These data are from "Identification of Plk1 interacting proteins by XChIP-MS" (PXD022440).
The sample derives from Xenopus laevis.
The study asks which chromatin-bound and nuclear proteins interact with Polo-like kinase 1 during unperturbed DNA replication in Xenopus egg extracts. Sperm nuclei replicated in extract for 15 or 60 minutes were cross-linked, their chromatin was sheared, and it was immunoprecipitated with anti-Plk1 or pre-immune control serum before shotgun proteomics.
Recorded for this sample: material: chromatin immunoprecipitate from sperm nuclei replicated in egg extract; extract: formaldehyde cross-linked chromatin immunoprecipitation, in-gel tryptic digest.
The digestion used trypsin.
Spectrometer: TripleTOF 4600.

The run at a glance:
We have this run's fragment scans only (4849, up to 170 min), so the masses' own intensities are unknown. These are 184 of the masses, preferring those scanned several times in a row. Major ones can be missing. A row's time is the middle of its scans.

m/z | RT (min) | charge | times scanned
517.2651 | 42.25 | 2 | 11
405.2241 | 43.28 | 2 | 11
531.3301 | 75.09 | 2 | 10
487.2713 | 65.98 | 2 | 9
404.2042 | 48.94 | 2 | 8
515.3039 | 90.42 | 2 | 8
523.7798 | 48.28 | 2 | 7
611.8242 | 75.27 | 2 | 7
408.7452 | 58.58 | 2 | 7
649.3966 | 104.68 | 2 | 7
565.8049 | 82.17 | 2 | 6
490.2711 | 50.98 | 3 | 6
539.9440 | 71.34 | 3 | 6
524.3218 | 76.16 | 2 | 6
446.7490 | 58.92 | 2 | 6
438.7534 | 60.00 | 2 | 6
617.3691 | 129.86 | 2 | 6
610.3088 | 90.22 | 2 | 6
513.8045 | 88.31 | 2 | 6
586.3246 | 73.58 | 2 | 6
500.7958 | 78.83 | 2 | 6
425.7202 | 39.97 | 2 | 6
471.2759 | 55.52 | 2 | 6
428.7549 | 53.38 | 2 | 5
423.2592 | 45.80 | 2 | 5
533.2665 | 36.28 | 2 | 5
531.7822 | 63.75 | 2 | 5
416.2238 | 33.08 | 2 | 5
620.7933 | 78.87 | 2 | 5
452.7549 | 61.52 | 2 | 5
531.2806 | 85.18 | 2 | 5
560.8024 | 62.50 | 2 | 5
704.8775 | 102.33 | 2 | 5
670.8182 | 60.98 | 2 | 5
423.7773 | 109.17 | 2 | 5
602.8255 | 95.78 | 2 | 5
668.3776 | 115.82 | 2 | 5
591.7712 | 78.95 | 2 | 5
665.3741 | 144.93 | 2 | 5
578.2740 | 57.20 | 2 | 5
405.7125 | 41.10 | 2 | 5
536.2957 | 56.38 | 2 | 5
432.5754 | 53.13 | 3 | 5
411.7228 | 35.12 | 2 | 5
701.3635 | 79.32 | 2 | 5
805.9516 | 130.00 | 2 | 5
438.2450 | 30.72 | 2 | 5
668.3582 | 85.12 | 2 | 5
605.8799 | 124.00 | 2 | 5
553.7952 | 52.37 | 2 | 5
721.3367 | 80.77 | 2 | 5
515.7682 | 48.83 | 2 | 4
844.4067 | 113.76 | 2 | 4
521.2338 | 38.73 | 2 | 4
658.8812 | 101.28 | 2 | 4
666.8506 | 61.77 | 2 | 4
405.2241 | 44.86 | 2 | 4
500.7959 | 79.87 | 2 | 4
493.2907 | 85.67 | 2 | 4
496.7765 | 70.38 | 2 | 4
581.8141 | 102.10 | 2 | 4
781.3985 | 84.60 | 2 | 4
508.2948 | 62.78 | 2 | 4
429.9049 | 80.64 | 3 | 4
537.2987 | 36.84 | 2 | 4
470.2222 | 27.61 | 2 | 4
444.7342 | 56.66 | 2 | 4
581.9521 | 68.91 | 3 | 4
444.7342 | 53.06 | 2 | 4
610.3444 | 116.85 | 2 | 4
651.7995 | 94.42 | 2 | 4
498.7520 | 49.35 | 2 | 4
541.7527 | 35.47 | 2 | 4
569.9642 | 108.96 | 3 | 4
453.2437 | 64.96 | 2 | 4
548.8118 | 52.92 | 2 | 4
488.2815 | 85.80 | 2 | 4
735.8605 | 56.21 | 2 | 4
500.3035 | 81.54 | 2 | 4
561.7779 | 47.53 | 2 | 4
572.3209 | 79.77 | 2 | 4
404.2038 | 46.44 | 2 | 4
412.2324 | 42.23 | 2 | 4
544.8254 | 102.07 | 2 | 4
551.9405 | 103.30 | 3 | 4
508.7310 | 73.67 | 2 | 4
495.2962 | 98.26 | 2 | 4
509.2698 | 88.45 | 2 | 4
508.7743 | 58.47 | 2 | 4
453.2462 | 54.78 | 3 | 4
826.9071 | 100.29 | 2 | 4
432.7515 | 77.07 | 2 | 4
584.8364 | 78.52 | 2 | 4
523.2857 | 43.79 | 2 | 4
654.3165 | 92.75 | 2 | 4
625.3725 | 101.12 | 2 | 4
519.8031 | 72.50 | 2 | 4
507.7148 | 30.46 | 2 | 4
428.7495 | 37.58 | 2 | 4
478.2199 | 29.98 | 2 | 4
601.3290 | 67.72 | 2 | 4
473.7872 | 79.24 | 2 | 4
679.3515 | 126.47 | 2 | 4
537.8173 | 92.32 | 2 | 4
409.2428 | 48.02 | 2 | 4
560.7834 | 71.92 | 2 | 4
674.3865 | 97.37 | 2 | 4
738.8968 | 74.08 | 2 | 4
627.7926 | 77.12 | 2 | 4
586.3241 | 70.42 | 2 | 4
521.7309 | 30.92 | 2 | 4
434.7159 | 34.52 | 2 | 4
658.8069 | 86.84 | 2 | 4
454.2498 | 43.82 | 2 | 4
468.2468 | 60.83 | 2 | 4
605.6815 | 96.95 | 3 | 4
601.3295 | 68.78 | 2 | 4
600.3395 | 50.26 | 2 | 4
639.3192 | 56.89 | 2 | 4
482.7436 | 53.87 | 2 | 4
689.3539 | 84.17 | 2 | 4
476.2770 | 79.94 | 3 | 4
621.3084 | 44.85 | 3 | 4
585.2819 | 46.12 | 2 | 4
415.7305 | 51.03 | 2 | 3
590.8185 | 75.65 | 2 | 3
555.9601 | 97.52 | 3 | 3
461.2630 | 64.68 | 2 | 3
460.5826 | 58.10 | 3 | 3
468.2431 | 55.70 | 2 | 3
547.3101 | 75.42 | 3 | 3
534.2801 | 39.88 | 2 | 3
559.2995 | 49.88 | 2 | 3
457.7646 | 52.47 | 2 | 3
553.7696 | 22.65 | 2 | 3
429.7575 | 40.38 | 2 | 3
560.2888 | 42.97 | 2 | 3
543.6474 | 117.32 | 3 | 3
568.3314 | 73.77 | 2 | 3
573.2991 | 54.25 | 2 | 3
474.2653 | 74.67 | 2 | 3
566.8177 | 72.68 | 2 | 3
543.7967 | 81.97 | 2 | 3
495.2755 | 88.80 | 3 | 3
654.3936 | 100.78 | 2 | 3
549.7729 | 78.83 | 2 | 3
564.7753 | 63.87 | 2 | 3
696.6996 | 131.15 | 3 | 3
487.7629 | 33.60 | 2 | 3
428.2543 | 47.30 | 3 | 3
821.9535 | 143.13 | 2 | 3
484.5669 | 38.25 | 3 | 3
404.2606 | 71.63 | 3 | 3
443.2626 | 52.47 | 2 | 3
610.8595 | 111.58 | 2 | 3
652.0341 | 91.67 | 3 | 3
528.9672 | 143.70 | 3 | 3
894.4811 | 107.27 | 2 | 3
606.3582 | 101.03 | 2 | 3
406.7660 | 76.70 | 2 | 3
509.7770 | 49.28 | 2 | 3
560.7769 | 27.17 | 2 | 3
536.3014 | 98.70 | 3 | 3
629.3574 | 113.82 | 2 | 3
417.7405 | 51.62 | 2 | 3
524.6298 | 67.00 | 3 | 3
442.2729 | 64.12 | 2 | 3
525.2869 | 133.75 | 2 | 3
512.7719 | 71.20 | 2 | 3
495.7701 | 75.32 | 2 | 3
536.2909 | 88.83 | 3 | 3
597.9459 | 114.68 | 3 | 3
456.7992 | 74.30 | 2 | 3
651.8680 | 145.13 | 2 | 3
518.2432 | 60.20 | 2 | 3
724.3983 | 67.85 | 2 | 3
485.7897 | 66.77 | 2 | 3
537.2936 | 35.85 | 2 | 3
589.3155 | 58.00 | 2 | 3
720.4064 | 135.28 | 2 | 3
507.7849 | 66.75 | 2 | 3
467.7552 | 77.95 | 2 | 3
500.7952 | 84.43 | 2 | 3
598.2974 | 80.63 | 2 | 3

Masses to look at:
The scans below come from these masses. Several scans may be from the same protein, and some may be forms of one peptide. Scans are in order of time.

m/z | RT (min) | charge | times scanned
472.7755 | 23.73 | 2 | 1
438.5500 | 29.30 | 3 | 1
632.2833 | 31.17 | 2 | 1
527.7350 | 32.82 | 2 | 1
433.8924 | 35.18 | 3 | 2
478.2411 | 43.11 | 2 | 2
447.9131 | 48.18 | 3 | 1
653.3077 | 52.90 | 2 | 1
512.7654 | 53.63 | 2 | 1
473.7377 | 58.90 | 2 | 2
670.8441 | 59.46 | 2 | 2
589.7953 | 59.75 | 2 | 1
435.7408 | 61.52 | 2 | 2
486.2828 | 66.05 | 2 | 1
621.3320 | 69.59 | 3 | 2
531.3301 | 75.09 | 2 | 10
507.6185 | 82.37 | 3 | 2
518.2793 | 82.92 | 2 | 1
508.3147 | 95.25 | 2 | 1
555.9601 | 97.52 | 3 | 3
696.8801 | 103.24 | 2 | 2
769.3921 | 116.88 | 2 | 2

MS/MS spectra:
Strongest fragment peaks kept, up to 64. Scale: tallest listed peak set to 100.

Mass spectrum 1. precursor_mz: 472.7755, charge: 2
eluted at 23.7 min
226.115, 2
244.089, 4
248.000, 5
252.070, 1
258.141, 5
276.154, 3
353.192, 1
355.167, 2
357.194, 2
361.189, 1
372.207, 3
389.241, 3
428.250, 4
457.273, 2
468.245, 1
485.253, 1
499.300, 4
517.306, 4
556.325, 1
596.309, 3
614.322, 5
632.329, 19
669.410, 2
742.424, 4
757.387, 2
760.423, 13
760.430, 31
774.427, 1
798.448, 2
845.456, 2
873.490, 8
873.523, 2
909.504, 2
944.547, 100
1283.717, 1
Candidates, best first: {"ALKDQIEK": "99%"}
Protein: Endoplasmin (XELAEV_18017384mg, A0A974DD77)
Annotation:
| m/z | ion |
|---|---|
| 276.154 | y2 |
| 389.241 | y3 |
| 517.306 | y4 |
| 632.329 | y5 |
| 760.423 | y6 |
| 873.490 | y7 |
| 428.250 | b4 |
| 798.448 | b7 |
| 258.141 | y2-H2O |
| 372.207 | y3-NH3 |
| 614.322 | y5-H2O |
| 742.424 | y6-H2O |
| 944.547 | p |

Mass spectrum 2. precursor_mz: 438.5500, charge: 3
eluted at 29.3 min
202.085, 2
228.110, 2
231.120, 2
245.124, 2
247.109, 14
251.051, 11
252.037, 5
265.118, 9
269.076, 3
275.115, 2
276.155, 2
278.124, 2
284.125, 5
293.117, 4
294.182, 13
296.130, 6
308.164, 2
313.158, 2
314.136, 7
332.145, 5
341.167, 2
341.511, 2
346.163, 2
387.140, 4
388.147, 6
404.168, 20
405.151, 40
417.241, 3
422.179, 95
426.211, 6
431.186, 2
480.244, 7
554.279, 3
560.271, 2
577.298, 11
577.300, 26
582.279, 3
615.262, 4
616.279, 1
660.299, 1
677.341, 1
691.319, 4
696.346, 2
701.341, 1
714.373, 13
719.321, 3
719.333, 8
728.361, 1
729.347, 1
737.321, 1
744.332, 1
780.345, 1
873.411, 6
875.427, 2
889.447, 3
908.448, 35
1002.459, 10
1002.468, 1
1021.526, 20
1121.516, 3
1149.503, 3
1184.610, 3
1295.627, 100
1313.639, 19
Candidates, best first: {"EYIGHHPGEFK": "99%"}
Protein: NADH dehydrogenase [ubiquinone] 1 subunit C2 (ndufc2.S, A3KMU9)
Annotation:
| m/z | ion |
|---|---|
| 294.182 | y2 |
| 480.244 | y4 |
| 577.298 | y5 |
| 426.211 | y7++ |
| 908.448 | y8 |
| 1021.526 | y9 |
| 293.117 | b2 |
| 560.271 | y5-NH3 |
| 696.346 | y6-H2O |
| 719.321 | b6-H2O |
| 873.411 | b8-H2O |
| 1002.459 | b9-H2O |
| 1149.503 | b10-H2O |
| 265.118 | a2 |
| 284.125 | int PGE |
| 332.145 | int GHH |

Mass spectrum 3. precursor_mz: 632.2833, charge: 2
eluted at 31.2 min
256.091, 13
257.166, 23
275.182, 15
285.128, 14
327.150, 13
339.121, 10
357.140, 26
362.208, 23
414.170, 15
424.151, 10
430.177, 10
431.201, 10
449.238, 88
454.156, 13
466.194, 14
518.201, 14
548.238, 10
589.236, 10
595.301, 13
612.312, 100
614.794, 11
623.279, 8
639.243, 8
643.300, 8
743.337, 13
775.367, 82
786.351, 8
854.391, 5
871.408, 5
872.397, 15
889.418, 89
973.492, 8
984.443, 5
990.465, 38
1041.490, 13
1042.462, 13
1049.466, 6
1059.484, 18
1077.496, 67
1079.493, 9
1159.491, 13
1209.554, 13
Candidates, best first: {"DASTNYYSSQK": "99%"}
Protein: Endoplasmin (XELAEV_18017384mg, A0A974DD77)
Annotation:
| m/z | ion |
|---|---|
| 362.208 | y3 |
| 449.238 | y4 |
| 612.312 | y5 |
| 775.367 | y6 |
| 889.418 | y7 |
| 990.465 | y8 |
| 1077.496 | y9 |
| 257.166 | y2-H2O |
| 871.408 | y7-H2O |
| 872.397 | y7-NH3 |
| 1059.484 | y9-H2O |
| 256.091 | b3-H2O |
| 357.140 | b4-H2O |
| 623.279 | p-H2O++ |
| 414.170 | int YYS |

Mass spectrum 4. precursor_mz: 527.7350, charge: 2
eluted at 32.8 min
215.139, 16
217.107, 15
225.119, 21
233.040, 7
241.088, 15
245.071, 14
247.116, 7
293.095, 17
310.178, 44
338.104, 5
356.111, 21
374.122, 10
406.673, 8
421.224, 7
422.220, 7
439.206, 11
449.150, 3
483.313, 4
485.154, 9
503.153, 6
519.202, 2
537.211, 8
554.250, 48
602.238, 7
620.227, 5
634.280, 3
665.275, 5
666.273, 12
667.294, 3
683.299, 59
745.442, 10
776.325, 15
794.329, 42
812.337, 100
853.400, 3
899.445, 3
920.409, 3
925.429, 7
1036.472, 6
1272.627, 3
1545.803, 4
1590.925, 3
Candidates, best first: {"EIEEDEYK": "99%"}
Protein: Endoplasmin (XELAEV_18017384mg, A0A974DD77)
Annotation:
| m/z | ion |
|---|---|
| 310.178 | y2 |
| 554.250 | y4 |
| 683.299 | y5 |
| 812.337 | y6 |
| 406.673 | y6++ |
| 925.429 | y7 |
| 665.275 | y5-H2O |
| 666.273 | y5-NH3 |
| 794.329 | y6-H2O |
| 215.139 | a2 |
| 356.111 | int EED-H2O |
| 374.122 | int EED |

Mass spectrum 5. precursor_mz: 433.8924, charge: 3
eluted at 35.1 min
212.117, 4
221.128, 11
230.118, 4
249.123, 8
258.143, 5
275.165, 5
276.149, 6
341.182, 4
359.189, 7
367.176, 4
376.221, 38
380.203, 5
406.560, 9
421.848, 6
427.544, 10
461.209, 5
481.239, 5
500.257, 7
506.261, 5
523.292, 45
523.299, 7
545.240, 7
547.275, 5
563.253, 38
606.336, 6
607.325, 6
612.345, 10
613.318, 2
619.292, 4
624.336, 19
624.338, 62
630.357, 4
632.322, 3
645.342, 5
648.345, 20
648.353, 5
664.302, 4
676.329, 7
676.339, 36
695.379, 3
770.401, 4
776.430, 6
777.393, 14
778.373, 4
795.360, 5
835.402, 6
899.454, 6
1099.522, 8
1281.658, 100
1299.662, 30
Candidates, best first: {"M[Oxidation]KETGLTFTQK": "90%"}
Protein: Non-selective voltage-gated ion channel VDAC3 (vdac3.L, A0A8J0UNE0)
Annotation:
| m/z | ion |
|---|---|
| 376.221 | y3 |
| 523.292 | y4 |
| 624.336 | y5 |
| 563.253 | b5 |
| 676.329 | b6 |
| 777.393 | b7 |
| 258.143 | y2-NH3 |
| 359.189 | y3-NH3 |
| 506.261 | y4-NH3 |
| 606.336 | y5-H2O |
| 776.430 | y7-H2O |
| 341.182 | b3-CH4SO |
| 545.240 | b5-H2O |
| 648.345 | a6 |
| 1299.662 | p |

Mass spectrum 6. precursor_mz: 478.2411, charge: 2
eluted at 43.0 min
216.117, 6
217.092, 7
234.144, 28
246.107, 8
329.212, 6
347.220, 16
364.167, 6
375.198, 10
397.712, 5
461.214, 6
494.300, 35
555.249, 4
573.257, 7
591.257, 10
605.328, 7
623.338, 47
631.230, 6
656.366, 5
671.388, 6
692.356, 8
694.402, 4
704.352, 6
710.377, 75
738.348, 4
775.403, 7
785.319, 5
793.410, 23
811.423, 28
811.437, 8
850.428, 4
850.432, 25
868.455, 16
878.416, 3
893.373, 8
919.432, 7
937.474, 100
Candidates, best first: {"SGTSEFLSK": "99%"}
Protein: Endoplasmin (XELAEV_18017384mg, A0A974DD77)
Annotation:
| m/z | ion |
|---|---|
| 234.144 | y2 |
| 494.300 | y4 |
| 623.338 | y5 |
| 710.377 | y6 |
| 811.423 | y7 |
| 868.455 | y8 |
| 246.107 | b3 |
| 329.212 | y3-H2O |
| 605.328 | y5-H2O |
| 692.356 | y6-H2O |
| 793.410 | y7-H2O |
| 850.432 | y8-H2O |

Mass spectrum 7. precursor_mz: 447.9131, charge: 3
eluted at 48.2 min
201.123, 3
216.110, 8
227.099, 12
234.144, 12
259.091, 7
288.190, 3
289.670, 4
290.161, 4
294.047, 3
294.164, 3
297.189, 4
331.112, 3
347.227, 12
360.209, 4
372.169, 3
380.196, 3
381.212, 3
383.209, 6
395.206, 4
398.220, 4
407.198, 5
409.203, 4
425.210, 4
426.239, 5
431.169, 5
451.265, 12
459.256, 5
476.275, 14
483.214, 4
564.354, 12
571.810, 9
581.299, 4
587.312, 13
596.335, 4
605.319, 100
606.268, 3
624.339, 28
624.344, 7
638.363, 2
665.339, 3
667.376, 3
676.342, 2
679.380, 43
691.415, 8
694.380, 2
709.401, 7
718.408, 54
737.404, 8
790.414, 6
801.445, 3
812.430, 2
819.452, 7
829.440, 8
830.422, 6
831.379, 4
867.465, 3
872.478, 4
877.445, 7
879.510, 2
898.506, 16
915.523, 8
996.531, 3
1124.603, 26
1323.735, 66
Candidates, best first: {"AKPEPTIEELSK": "99%"}
Protein: Large ribosomal subunit protein mL42 (mrpl42.S, A0A1L8GUR3)
Annotation:
| m/z | ion |
|---|---|
| 234.144 | y2 |
| 347.227 | y3 |
| 476.275 | y4 |
| 605.319 | y5 |
| 718.408 | y6 |
| 819.452 | y7 |
| 571.810 | y10++ |
| 297.189 | b3 |
| 426.239 | b4 |
| 624.339 | b6 |
| 459.256 | y4-NH3 |
| 587.312 | y5-H2O |
| 801.445 | y7-H2O |
| 898.506 | y8-H2O |
| 1124.603 | y10-H2O |
| 409.203 | b4-NH3 |
| 360.209 | b7-H2O++ |
| 201.123 | int LS |

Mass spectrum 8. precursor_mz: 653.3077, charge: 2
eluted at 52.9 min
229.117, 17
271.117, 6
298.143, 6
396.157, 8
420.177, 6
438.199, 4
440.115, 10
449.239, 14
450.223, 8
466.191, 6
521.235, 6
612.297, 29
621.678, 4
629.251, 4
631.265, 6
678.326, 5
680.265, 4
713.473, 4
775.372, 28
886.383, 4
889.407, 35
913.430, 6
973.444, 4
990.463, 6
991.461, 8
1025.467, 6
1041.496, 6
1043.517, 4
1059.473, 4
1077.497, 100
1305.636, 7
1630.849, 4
Candidates, best first: {"DISTNYYSSQK": "99%"}
Protein: a variant or close relative of Endoplasmin (XELAEV_18017384mg, A0A974DD77)
Annotation:
| m/z | ion |
|---|---|
| 449.239 | y4 |
| 612.297 | y5 |
| 775.372 | y6 |
| 889.407 | y7 |
| 990.463 | y8 |
| 1077.497 | y9 |
| 229.117 | b2 |
| 973.444 | y8-NH3 |
| 1059.473 | y9-H2O |
| 298.143 | b3-H2O |

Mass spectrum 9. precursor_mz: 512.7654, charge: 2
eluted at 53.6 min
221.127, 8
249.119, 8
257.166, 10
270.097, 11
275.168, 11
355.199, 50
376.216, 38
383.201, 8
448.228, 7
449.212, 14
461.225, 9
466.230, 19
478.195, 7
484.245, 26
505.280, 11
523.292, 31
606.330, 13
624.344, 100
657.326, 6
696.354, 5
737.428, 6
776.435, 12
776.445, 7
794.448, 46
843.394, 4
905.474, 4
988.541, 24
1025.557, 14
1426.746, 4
Relative to scan 5, the neutral mass is about 275.14 Da lighter. Shared peaks include scan 5's y3, y4 and y5.
Candidates, best first: {"ETGLTFTQK": "90%"}
Protein: Non-selective voltage-gated ion channel VDAC3 (vdac3.L, A0A8J0UNE0)
Annotation:
| m/z | ion |
|---|---|
| 275.168 | y2 |
| 376.216 | y3 |
| 523.292 | y4 |
| 624.344 | y5 |
| 737.428 | y6 |
| 794.448 | y7 |
| 505.280 | y4-H2O |
| 606.330 | y5-H2O |
| 776.435 | y7-H2O |
| 383.201 | b4-H2O |
| 484.245 | b5-H2O |

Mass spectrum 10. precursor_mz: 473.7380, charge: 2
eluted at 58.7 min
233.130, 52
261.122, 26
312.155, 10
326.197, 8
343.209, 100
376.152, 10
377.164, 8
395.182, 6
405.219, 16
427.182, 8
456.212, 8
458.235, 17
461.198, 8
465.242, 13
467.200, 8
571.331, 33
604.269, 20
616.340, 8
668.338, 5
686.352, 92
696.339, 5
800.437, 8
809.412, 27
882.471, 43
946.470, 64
Candidates, best first: {"M[Oxidation]LDIDPAR": "99%"}
Protein: Acetyl-CoA acetyltransferase B, mitochondrial (acat1-b, Q6GN02)
Annotation:
| m/z | ion |
|---|---|
| 343.209 | y3 |
| 458.235 | y4 |
| 686.352 | y6 |
| 261.122 | b2 |
| 376.152 | b3 |
| 604.269 | b5 |
| 668.338 | y6-H2O |
| 312.155 | b3-CH4SO |
| 233.130 | a2 |
| 946.470 | p |

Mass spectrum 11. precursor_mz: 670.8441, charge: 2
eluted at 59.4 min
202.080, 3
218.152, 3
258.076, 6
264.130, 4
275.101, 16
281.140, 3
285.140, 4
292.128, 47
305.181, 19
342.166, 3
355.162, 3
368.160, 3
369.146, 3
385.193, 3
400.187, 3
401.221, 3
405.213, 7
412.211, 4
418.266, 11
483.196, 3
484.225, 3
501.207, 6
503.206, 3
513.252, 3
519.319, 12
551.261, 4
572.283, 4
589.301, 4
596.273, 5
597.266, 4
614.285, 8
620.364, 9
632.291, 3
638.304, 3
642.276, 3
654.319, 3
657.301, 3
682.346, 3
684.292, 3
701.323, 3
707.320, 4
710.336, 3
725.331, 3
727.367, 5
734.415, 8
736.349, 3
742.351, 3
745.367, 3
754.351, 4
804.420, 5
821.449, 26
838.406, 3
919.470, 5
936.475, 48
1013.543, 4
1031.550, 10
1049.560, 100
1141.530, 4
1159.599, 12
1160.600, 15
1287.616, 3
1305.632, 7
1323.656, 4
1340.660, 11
Candidates, best first: {"YQLDSNTTISAK": "99%"}
Protein: Non-selective voltage-gated ion channel VDAC3 (vdac3.L, A0A8J0UNE0)
Annotation:
| m/z | ion |
|---|---|
| 218.152 | y2 |
| 305.181 | y3 |
| 418.266 | y4 |
| 519.319 | y5 |
| 620.364 | y6 |
| 734.415 | y7 |
| 821.449 | y8 |
| 936.475 | y9 |
| 1049.560 | y10 |
| 589.301 | y11++ |
| 292.128 | b2 |
| 405.213 | b3 |
| 804.420 | y8-NH3 |
| 1031.550 | y10-H2O |
| 1159.599 | y11-H2O |
| 1160.600 | y11-NH3 |
| 275.101 | b2-NH3 |
| 503.206 | b4-NH3 |
| 264.130 | a2 |

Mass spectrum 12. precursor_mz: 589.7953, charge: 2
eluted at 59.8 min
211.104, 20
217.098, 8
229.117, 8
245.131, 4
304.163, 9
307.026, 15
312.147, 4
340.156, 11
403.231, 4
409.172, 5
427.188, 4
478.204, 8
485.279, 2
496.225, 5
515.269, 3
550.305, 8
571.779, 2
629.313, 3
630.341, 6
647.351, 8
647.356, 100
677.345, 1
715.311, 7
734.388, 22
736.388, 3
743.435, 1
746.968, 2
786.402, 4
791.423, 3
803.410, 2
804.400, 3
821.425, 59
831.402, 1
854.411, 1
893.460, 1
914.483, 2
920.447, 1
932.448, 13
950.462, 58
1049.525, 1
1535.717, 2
Candidates, best first: {"EVESSPFVER": "99%"}
Protein: Endoplasmin (XELAEV_18017384mg, A0A974DD77)
Annotation:
| m/z | ion |
|---|---|
| 304.163 | y2 |
| 403.231 | y3 |
| 550.305 | y4 |
| 647.351 | y5 |
| 734.388 | y6 |
| 821.425 | y7 |
| 950.462 | y8 |
| 1049.525 | y9 |
| 229.117 | b2 |
| 803.410 | y7-H2O |
| 804.400 | y7-NH3 |
| 932.448 | y8-H2O |
| 211.104 | b2-H2O |
| 340.156 | b3-H2O |
| 427.188 | b4-H2O |
| 245.131 | int PF |

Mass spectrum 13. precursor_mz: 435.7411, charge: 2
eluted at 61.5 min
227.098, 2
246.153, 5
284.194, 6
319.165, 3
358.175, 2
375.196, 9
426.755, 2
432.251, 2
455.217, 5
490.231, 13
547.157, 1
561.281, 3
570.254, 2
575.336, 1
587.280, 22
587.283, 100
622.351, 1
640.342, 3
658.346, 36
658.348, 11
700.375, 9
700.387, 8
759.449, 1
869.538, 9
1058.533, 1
Candidates, best first: {"GLLPDEAR": "99%"}
Protein: NADH dehydrogenase [ubiquinone] 1 subunit C2 (ndufc2.S, A3KMU9)
Annotation:
| m/z | ion |
|---|---|
| 246.153 | y2 |
| 375.196 | y3 |
| 490.231 | y4 |
| 587.280 | y5 |
| 700.375 | y6 |
| 284.194 | b3 |
| 358.175 | y3-NH3 |
| 570.254 | y5-NH3 |

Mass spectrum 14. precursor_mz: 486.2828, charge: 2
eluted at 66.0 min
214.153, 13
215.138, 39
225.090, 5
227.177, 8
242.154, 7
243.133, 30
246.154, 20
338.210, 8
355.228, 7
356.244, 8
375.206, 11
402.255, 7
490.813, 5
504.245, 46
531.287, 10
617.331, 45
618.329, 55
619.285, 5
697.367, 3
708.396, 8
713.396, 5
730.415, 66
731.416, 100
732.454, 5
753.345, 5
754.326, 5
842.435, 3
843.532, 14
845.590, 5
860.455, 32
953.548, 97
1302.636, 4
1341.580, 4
Candidates, best first: {"QLLIEEAR": "99%"}
Protein: Glucosidase 2 subunit beta (prkcsh.S, Q6GLZ2)
Annotation:
| m/z | ion |
|---|---|
| 246.154 | y2 |
| 375.206 | y3 |
| 504.245 | y4 |
| 617.331 | y5 |
| 730.415 | y6 |
| 242.154 | b2 |
| 355.228 | b3 |
| 713.396 | y6-NH3 |
| 338.210 | b3-NH3 |
| 708.396 | b6-H2O |
| 214.153 | a2 |

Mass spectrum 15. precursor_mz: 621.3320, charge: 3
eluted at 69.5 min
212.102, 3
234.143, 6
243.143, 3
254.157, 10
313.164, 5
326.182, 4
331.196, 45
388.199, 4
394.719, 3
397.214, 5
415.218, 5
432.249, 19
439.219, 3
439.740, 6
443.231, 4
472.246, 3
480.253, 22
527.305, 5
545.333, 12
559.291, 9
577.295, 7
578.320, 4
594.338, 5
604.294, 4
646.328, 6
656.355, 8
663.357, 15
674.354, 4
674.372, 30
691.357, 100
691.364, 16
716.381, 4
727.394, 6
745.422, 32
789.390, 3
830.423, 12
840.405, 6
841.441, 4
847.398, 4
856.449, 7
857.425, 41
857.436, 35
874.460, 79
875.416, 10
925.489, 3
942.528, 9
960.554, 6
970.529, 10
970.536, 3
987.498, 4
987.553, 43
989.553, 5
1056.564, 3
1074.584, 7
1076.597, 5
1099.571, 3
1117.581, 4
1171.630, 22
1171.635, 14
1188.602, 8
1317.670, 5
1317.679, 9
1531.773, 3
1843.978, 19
Candidates, best first: {"PRPEPNPSIEAELTPSK": "99%"}
Protein: NADH dehydrogenase [ubiquinone] 1 alpha subcomplex subunit 8 (ndufa8.L, Q3B8C6)
Annotation:
| m/z | ion |
|---|---|
| 234.143 | y2 |
| 331.196 | y3 |
| 432.249 | y4 |
| 545.333 | y5 |
| 674.372 | y6 |
| 745.422 | y7 |
| 874.460 | y8 |
| 987.553 | y9 |
| 1074.584 | y10 |
| 1171.630 | y11 |
| 254.157 | b2 |
| 480.253 | b4 |
| 691.357 | b6 |
| 1117.581 | b10 |
| 559.291 | b10++ |
| 1188.602 | b11 |
| 1317.670 | b12 |
| 1531.773 | b14 |
| 415.218 | y4-NH3 |
| 656.355 | y6-H2O |
| 727.394 | y7-H2O |
| 856.449 | y8-H2O |
| 1056.564 | y10-H2O |
| 857.425 | b8-H2O |
| 970.529 | b9-H2O |
| 1099.571 | b10-H2O |

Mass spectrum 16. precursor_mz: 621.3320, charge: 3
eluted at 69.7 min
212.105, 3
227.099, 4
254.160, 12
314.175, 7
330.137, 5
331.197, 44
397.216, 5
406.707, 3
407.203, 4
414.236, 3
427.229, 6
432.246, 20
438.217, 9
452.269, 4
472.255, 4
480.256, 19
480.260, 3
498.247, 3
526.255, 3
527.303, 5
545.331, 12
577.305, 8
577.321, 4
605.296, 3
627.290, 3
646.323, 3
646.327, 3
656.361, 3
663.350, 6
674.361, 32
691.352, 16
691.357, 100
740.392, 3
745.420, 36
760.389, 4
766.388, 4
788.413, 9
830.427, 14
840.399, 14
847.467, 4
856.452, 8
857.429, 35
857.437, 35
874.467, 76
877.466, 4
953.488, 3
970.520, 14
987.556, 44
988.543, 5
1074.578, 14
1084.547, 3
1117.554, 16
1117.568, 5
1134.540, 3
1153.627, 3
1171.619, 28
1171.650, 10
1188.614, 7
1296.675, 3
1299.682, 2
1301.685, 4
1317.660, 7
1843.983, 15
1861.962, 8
Same precursor as scan 15 and at about the same time. Shared peaks include that scan's y3, y4, y5, y6, y7, y8, y10 and y11.
Candidates, best first: {"PRPEPNPSIEAELTPSK": "99%"}
Protein: NADH dehydrogenase [ubiquinone] 1 alpha subcomplex subunit 8 (ndufa8.L, Q3B8C6)
Annotation:
| m/z | ion |
|---|---|
| 331.197 | y3 |
| 432.246 | y4 |
| 545.331 | y5 |
| 674.361 | y6 |
| 745.420 | y7 |
| 874.467 | y8 |
| 1074.578 | y10 |
| 1171.619 | y11 |
| 254.160 | b2 |
| 480.256 | b4 |
| 577.305 | b5 |
| 691.352 | b6 |
| 788.413 | b7 |
| 438.217 | b8++ |
| 1117.568 | b10 |
| 1188.614 | b11 |
| 1317.660 | b12 |
| 766.388 | b14++ |
| 314.175 | y3-NH3 |
| 414.236 | y4-H2O |
| 656.361 | y6-H2O |
| 856.452 | y8-H2O |
| 1153.627 | y11-H2O |
| 857.429 | b8-H2O |
| 970.520 | b9-H2O |
| 1861.962 | p |
| 212.105 | int PN |

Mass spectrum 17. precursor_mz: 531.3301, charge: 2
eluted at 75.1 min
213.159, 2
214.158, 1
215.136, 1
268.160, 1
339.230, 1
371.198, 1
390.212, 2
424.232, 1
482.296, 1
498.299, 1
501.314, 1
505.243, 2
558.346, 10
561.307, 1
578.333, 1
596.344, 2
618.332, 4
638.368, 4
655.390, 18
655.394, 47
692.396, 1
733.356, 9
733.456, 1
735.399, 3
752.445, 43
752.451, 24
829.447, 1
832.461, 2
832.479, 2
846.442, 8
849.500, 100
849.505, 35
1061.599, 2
Candidates, best first: {"VLPPPGLVNR": "99%"}
Protein: NADH dehydrogenase [ubiquinone] 1 subunit C2 (ndufc2.S, A3KMU9)
Annotation:
| m/z | ion |
|---|---|
| 501.314 | y4 |
| 558.346 | y5 |
| 655.390 | y6 |
| 752.445 | y7 |
| 849.500 | y8 |
| 213.159 | b2 |
| 371.198 | y3-NH3 |
| 638.368 | y6-NH3 |
| 832.461 | y8-NH3 |
| 578.333 | int PPGLVN |

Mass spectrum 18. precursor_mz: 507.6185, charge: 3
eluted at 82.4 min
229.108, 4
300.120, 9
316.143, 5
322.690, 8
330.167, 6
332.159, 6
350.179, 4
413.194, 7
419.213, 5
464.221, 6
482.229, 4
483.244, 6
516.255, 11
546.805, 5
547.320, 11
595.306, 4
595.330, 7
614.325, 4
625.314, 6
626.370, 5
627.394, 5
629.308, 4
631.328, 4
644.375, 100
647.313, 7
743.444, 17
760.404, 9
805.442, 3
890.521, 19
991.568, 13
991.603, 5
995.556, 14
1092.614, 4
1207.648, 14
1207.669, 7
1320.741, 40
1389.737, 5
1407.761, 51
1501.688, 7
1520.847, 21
Candidates, best first: {"LSLDTTFVPNTGKK": "99%"}
Protein: Non-selective voltage-gated ion channel VDAC3 (vdac3.L, A0A8J0UNE0)
Annotation:
| m/z | ion |
|---|---|
| 547.320 | y5 |
| 644.375 | y6 |
| 322.690 | y6++ |
| 743.444 | y7 |
| 890.521 | y8 |
| 991.568 | y9 |
| 1092.614 | y10 |
| 546.805 | y10++ |
| 1207.648 | y11 |
| 1320.741 | y12 |
| 1407.761 | y13 |
| 631.328 | b6 |
| 626.370 | y6-H2O |
| 595.306 | y11-H2O++ |
| 1389.737 | y13-H2O |
| 760.404 | b7-H2O |
| 1520.847 | p |
| 330.167 | int LDT |

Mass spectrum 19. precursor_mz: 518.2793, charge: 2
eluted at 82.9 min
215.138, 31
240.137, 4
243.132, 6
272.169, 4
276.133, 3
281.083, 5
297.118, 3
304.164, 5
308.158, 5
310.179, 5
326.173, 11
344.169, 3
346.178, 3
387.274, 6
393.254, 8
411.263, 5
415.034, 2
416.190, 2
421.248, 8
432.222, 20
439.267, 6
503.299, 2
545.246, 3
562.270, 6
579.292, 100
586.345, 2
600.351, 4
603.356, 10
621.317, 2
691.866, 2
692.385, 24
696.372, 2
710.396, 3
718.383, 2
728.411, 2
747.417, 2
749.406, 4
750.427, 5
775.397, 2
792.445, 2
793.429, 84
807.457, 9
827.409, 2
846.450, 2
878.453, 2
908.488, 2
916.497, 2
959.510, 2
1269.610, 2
Candidates, best first: {"EITIFQER": "99%"}
Protein: Glyceraldehyde-3-phosphate dehydrogenase (gapdh.L, Q8AY70)
Annotation:
| m/z | ion |
|---|---|
| 304.164 | y2 |
| 432.222 | y3 |
| 579.292 | y4 |
| 692.385 | y5 |
| 793.429 | y6 |
| 243.132 | b2 |
| 562.270 | y4-NH3 |
| 775.397 | y6-H2O |
| 326.173 | b3-H2O |
| 215.138 | a2 |

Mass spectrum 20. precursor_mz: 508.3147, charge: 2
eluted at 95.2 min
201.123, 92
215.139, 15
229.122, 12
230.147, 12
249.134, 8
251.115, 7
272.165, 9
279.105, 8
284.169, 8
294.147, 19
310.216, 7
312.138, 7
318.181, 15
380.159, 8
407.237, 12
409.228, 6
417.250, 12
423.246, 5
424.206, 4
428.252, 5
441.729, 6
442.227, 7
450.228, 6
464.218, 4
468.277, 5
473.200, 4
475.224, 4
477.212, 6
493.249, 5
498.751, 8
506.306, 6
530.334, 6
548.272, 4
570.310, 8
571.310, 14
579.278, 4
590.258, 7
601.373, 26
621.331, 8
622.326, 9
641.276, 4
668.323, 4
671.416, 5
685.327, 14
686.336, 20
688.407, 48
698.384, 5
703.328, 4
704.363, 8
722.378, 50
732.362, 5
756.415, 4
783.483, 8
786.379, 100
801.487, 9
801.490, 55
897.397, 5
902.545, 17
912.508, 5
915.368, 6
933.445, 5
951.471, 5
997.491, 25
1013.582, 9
Candidates, best first: {"LTLSALVNGK": "99%"}
Protein: Non-selective voltage-gated ion channel VDAC3 (vdac3.L, A0A8J0UNE0)
Annotation:
| m/z | ion |
|---|---|
| 318.181 | y3 |
| 417.250 | y4 |
| 530.334 | y5 |
| 601.373 | y6 |
| 688.407 | y7 |
| 801.487 | y8 |
| 902.545 | y9 |
| 215.139 | b2 |
| 783.483 | y8-H2O |
| 310.216 | b3-H2O |

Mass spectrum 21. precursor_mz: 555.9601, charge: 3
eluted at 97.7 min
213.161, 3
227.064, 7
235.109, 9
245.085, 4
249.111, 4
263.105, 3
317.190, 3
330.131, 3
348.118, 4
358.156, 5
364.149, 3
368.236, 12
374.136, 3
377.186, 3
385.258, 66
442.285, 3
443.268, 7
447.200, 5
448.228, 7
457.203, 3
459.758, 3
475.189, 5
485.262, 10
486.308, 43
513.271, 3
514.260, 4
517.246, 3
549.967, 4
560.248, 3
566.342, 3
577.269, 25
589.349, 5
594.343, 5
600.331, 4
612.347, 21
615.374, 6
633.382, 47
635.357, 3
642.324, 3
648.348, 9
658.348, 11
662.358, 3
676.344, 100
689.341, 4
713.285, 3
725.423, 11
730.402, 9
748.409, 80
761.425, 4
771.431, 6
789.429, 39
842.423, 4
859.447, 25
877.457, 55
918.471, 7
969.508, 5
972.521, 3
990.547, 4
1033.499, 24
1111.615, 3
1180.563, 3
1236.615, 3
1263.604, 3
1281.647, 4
Candidates, best first: {"KTM[Oxidation]AEVLEDFTPIR": "99%"}
Protein: NADH dehydrogenase [ubiquinone] 1 subunit C2 (ndufc2.S, A3KMU9)
Annotation:
| m/z | ion |
|---|---|
| 385.258 | y3 |
| 486.308 | y4 |
| 633.382 | y5 |
| 317.190 | y5++ |
| 748.409 | y6 |
| 877.457 | y7 |
| 990.547 | y8 |
| 377.186 | b3 |
| 448.228 | b4 |
| 577.269 | b5 |
| 676.344 | b6 |
| 789.429 | b7 |
| 918.471 | b8 |
| 1033.499 | b9 |
| 517.246 | b9++ |
| 1180.563 | b10 |
| 368.236 | y3-NH3 |
| 615.374 | y5-H2O |
| 730.402 | y6-H2O |
| 859.447 | y7-H2O |
| 972.521 | y8-H2O |
| 513.271 | b5-CH4SO |
| 560.248 | b5-NH3 |
| 612.347 | b6-CH4SO |
| 725.423 | b7-CH4SO |
| 771.431 | b7-H2O |
| 1263.604 | b11-H2O |
| 648.348 | a6 |
| 549.967 | p-H2O+++ |
| 213.161 | int VL |
| 235.109 | int DF-CO |
| 263.105 | int DF |

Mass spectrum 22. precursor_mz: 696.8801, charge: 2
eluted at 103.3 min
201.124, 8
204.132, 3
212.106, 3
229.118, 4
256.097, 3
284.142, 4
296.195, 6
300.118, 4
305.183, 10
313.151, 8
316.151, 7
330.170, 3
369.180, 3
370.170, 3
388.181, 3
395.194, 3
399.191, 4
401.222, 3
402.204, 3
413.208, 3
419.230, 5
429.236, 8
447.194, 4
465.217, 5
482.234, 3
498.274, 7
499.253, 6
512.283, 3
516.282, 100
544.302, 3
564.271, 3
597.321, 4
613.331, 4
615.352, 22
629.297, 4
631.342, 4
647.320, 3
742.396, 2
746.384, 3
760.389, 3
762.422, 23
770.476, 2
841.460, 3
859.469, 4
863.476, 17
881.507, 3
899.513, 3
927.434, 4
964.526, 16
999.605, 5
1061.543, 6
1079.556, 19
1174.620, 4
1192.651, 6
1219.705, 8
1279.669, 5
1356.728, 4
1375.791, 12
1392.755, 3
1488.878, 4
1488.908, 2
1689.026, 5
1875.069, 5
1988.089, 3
Compared with scan 18, this peptide measures about 128.09 Da lighter. Shared peaks include that scan's b6. Moved by the same mass: that scan's y5 to 419.230 (y4 here), y6 to 516.282 (y5 here), y7 to 615.352 (y6 here), y8 to 762.422 (y7 here), y9 to 863.476 (y8 here).
Candidates, best first: {"LSLDTTFVPNTGK": "99%"}
Protein: Non-selective voltage-gated ion channel VDAC3 (vdac3.L, A0A8J0UNE0)
Annotation:
| m/z | ion |
|---|---|
| 204.132 | y2 |
| 305.183 | y3 |
| 419.230 | y4 |
| 516.282 | y5 |
| 615.352 | y6 |
| 762.422 | y7 |
| 863.476 | y8 |
| 964.526 | y9 |
| 1079.556 | y10 |
| 1192.651 | y11 |
| 1279.669 | y12 |
| 201.124 | b2 |
| 429.236 | b4 |
| 631.342 | b6 |
| 401.222 | y4-H2O |
| 402.204 | y4-NH3 |
| 498.274 | y5-H2O |
| 499.253 | y5-NH3 |
| 1061.543 | y10-H2O |
| 1174.620 | y11-H2O |
| 296.195 | b3-H2O |
| 512.283 | b5-H2O |
| 613.331 | b6-H2O |
| 760.389 | b7-H2O |
| 859.469 | b8-H2O |
| 1392.755 | p |
| 212.106 | int PN |
| 229.118 | int LD |
| 313.151 | int PNT |
| 316.151 | int SLD |
| 330.170 | int LDT |

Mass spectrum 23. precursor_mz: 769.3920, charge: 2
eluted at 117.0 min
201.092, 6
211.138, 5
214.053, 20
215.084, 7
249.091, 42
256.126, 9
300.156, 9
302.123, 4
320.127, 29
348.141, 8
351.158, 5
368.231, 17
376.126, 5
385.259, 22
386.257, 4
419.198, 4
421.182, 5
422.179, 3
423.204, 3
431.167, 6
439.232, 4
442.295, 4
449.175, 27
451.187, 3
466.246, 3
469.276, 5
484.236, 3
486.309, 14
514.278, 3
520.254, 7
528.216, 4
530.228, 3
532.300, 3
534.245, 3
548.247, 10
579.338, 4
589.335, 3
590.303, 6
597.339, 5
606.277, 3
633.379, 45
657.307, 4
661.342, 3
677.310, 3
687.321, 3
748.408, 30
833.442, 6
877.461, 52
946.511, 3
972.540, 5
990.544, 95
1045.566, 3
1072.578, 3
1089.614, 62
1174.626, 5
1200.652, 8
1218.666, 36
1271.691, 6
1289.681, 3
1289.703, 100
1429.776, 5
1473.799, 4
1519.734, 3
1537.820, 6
Against scan 21, this peptide measures about 128.09 Da lighter. The peaks in common include scan 21's y3, y4, y5, y6, y7 and y8. Shifted by that mass: that scan's b3 to 249.091 (b2 here), b5 to 449.175 (b4 here), b6 to 548.247 (b5 here), b7 to 661.342 (b6 here).
Candidates, best first: {"TM[Oxidation]AEVLEDFTPIR": "99%"}
Protein: NADH dehydrogenase [ubiquinone] 1 subunit C2 (ndufc2.S, A3KMU9)
Annotation:
| m/z | ion |
|---|---|
| 385.259 | y3 |
| 486.309 | y4 |
| 633.379 | y5 |
| 748.408 | y6 |
| 877.461 | y7 |
| 439.232 | y7++ |
| 990.544 | y8 |
| 1089.614 | y9 |
| 1218.666 | y10 |
| 1289.681 | y11 |
| 249.091 | b2 |
| 320.127 | b3 |
| 449.175 | b4 |
| 548.247 | b5 |
| 661.342 | b6 |
| 368.231 | y3-NH3 |
| 469.276 | y4-NH3 |
| 972.540 | y8-H2O |
| 1072.578 | y9-NH3 |
| 1200.652 | y10-H2O |
| 1271.691 | y11-H2O |
| 302.123 | b3-H2O |
| 431.167 | b4-H2O |
| 530.228 | b5-H2O |
| 421.182 | a4 |
| 300.156 | int AEV |

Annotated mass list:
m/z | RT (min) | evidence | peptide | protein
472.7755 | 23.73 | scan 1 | ALKDQIEK | Endoplasmin (A0A974DD77)
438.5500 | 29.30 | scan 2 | EYIGHHPGEFK | ndufc2.S
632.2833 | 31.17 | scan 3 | DASTNYYSSQK | Endoplasmin (A0A974DD77)
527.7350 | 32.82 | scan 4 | EIEEDEYK | Endoplasmin (A0A974DD77)
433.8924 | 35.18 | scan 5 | M[Oxidation]KETGLTFTQK | vdac3.L
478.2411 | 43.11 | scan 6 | SGTSEFLSK | Endoplasmin (A0A974DD77)
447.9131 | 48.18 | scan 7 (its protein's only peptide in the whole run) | AKPEPTIEELSK | mrpl42.S (rests on one peptide)
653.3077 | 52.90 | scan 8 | DISTNYYSSQK | a variant or close relative of Endoplasmin (A0A974DD77)
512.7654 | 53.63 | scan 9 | ETGLTFTQK | vdac3.L
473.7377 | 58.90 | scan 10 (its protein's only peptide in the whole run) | M[Oxidation]LDIDPAR | acat1-b (rests on one peptide)
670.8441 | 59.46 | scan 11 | YQLDSNTTISAK | vdac3.L
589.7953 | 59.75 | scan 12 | EVESSPFVER | Endoplasmin (A0A974DD77)
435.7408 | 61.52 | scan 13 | GLLPDEAR | ndufc2.S
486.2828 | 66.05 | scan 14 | QLLIEEAR | prkcsh.S
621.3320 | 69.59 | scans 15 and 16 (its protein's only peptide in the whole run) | PRPEPNPSIEAELTPSK | ndufa8.L (rests on one peptide)
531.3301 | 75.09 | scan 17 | VLPPPGLVNR | ndufc2.S
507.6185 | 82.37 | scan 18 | LSLDTTFVPNTGKK | vdac3.L
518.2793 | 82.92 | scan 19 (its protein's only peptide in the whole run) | EITIFQER | gapdh.L (rests on one peptide)
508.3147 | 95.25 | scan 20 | LTLSALVNGK | vdac3.L
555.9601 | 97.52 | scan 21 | KTM[Oxidation]AEVLEDFTPIR | ndufc2.S
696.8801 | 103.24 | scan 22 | LSLDTTFVPNTGK | vdac3.L
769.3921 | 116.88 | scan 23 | TM[Oxidation]AEVLEDFTPIR | ndufc2.S

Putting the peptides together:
- Scans 1, 3, 4, 6, 8 and 12: 6 peptides of Endoplasmin (XELAEV_18017384mg, A0A974DD77) or of its close relatives.
- Scans 2, 13, 17, 21 and 23: 5 peptides of NADH dehydrogenase [ubiquinone] 1 subunit C2 (ndufc2.S, A3KMU9). These scans cover residues 2-19, 82-92 and 97-110 of its 110 residues.
- Scans 5, 9, 11, 18, 20 and 22: 6 peptides of Non-selective voltage-gated ion channel VDAC3 (vdac3.L, A0A8J0UNE0). These scans cover residues 81-91, 114-127, 242-253 and 274-283 of its 300 residues.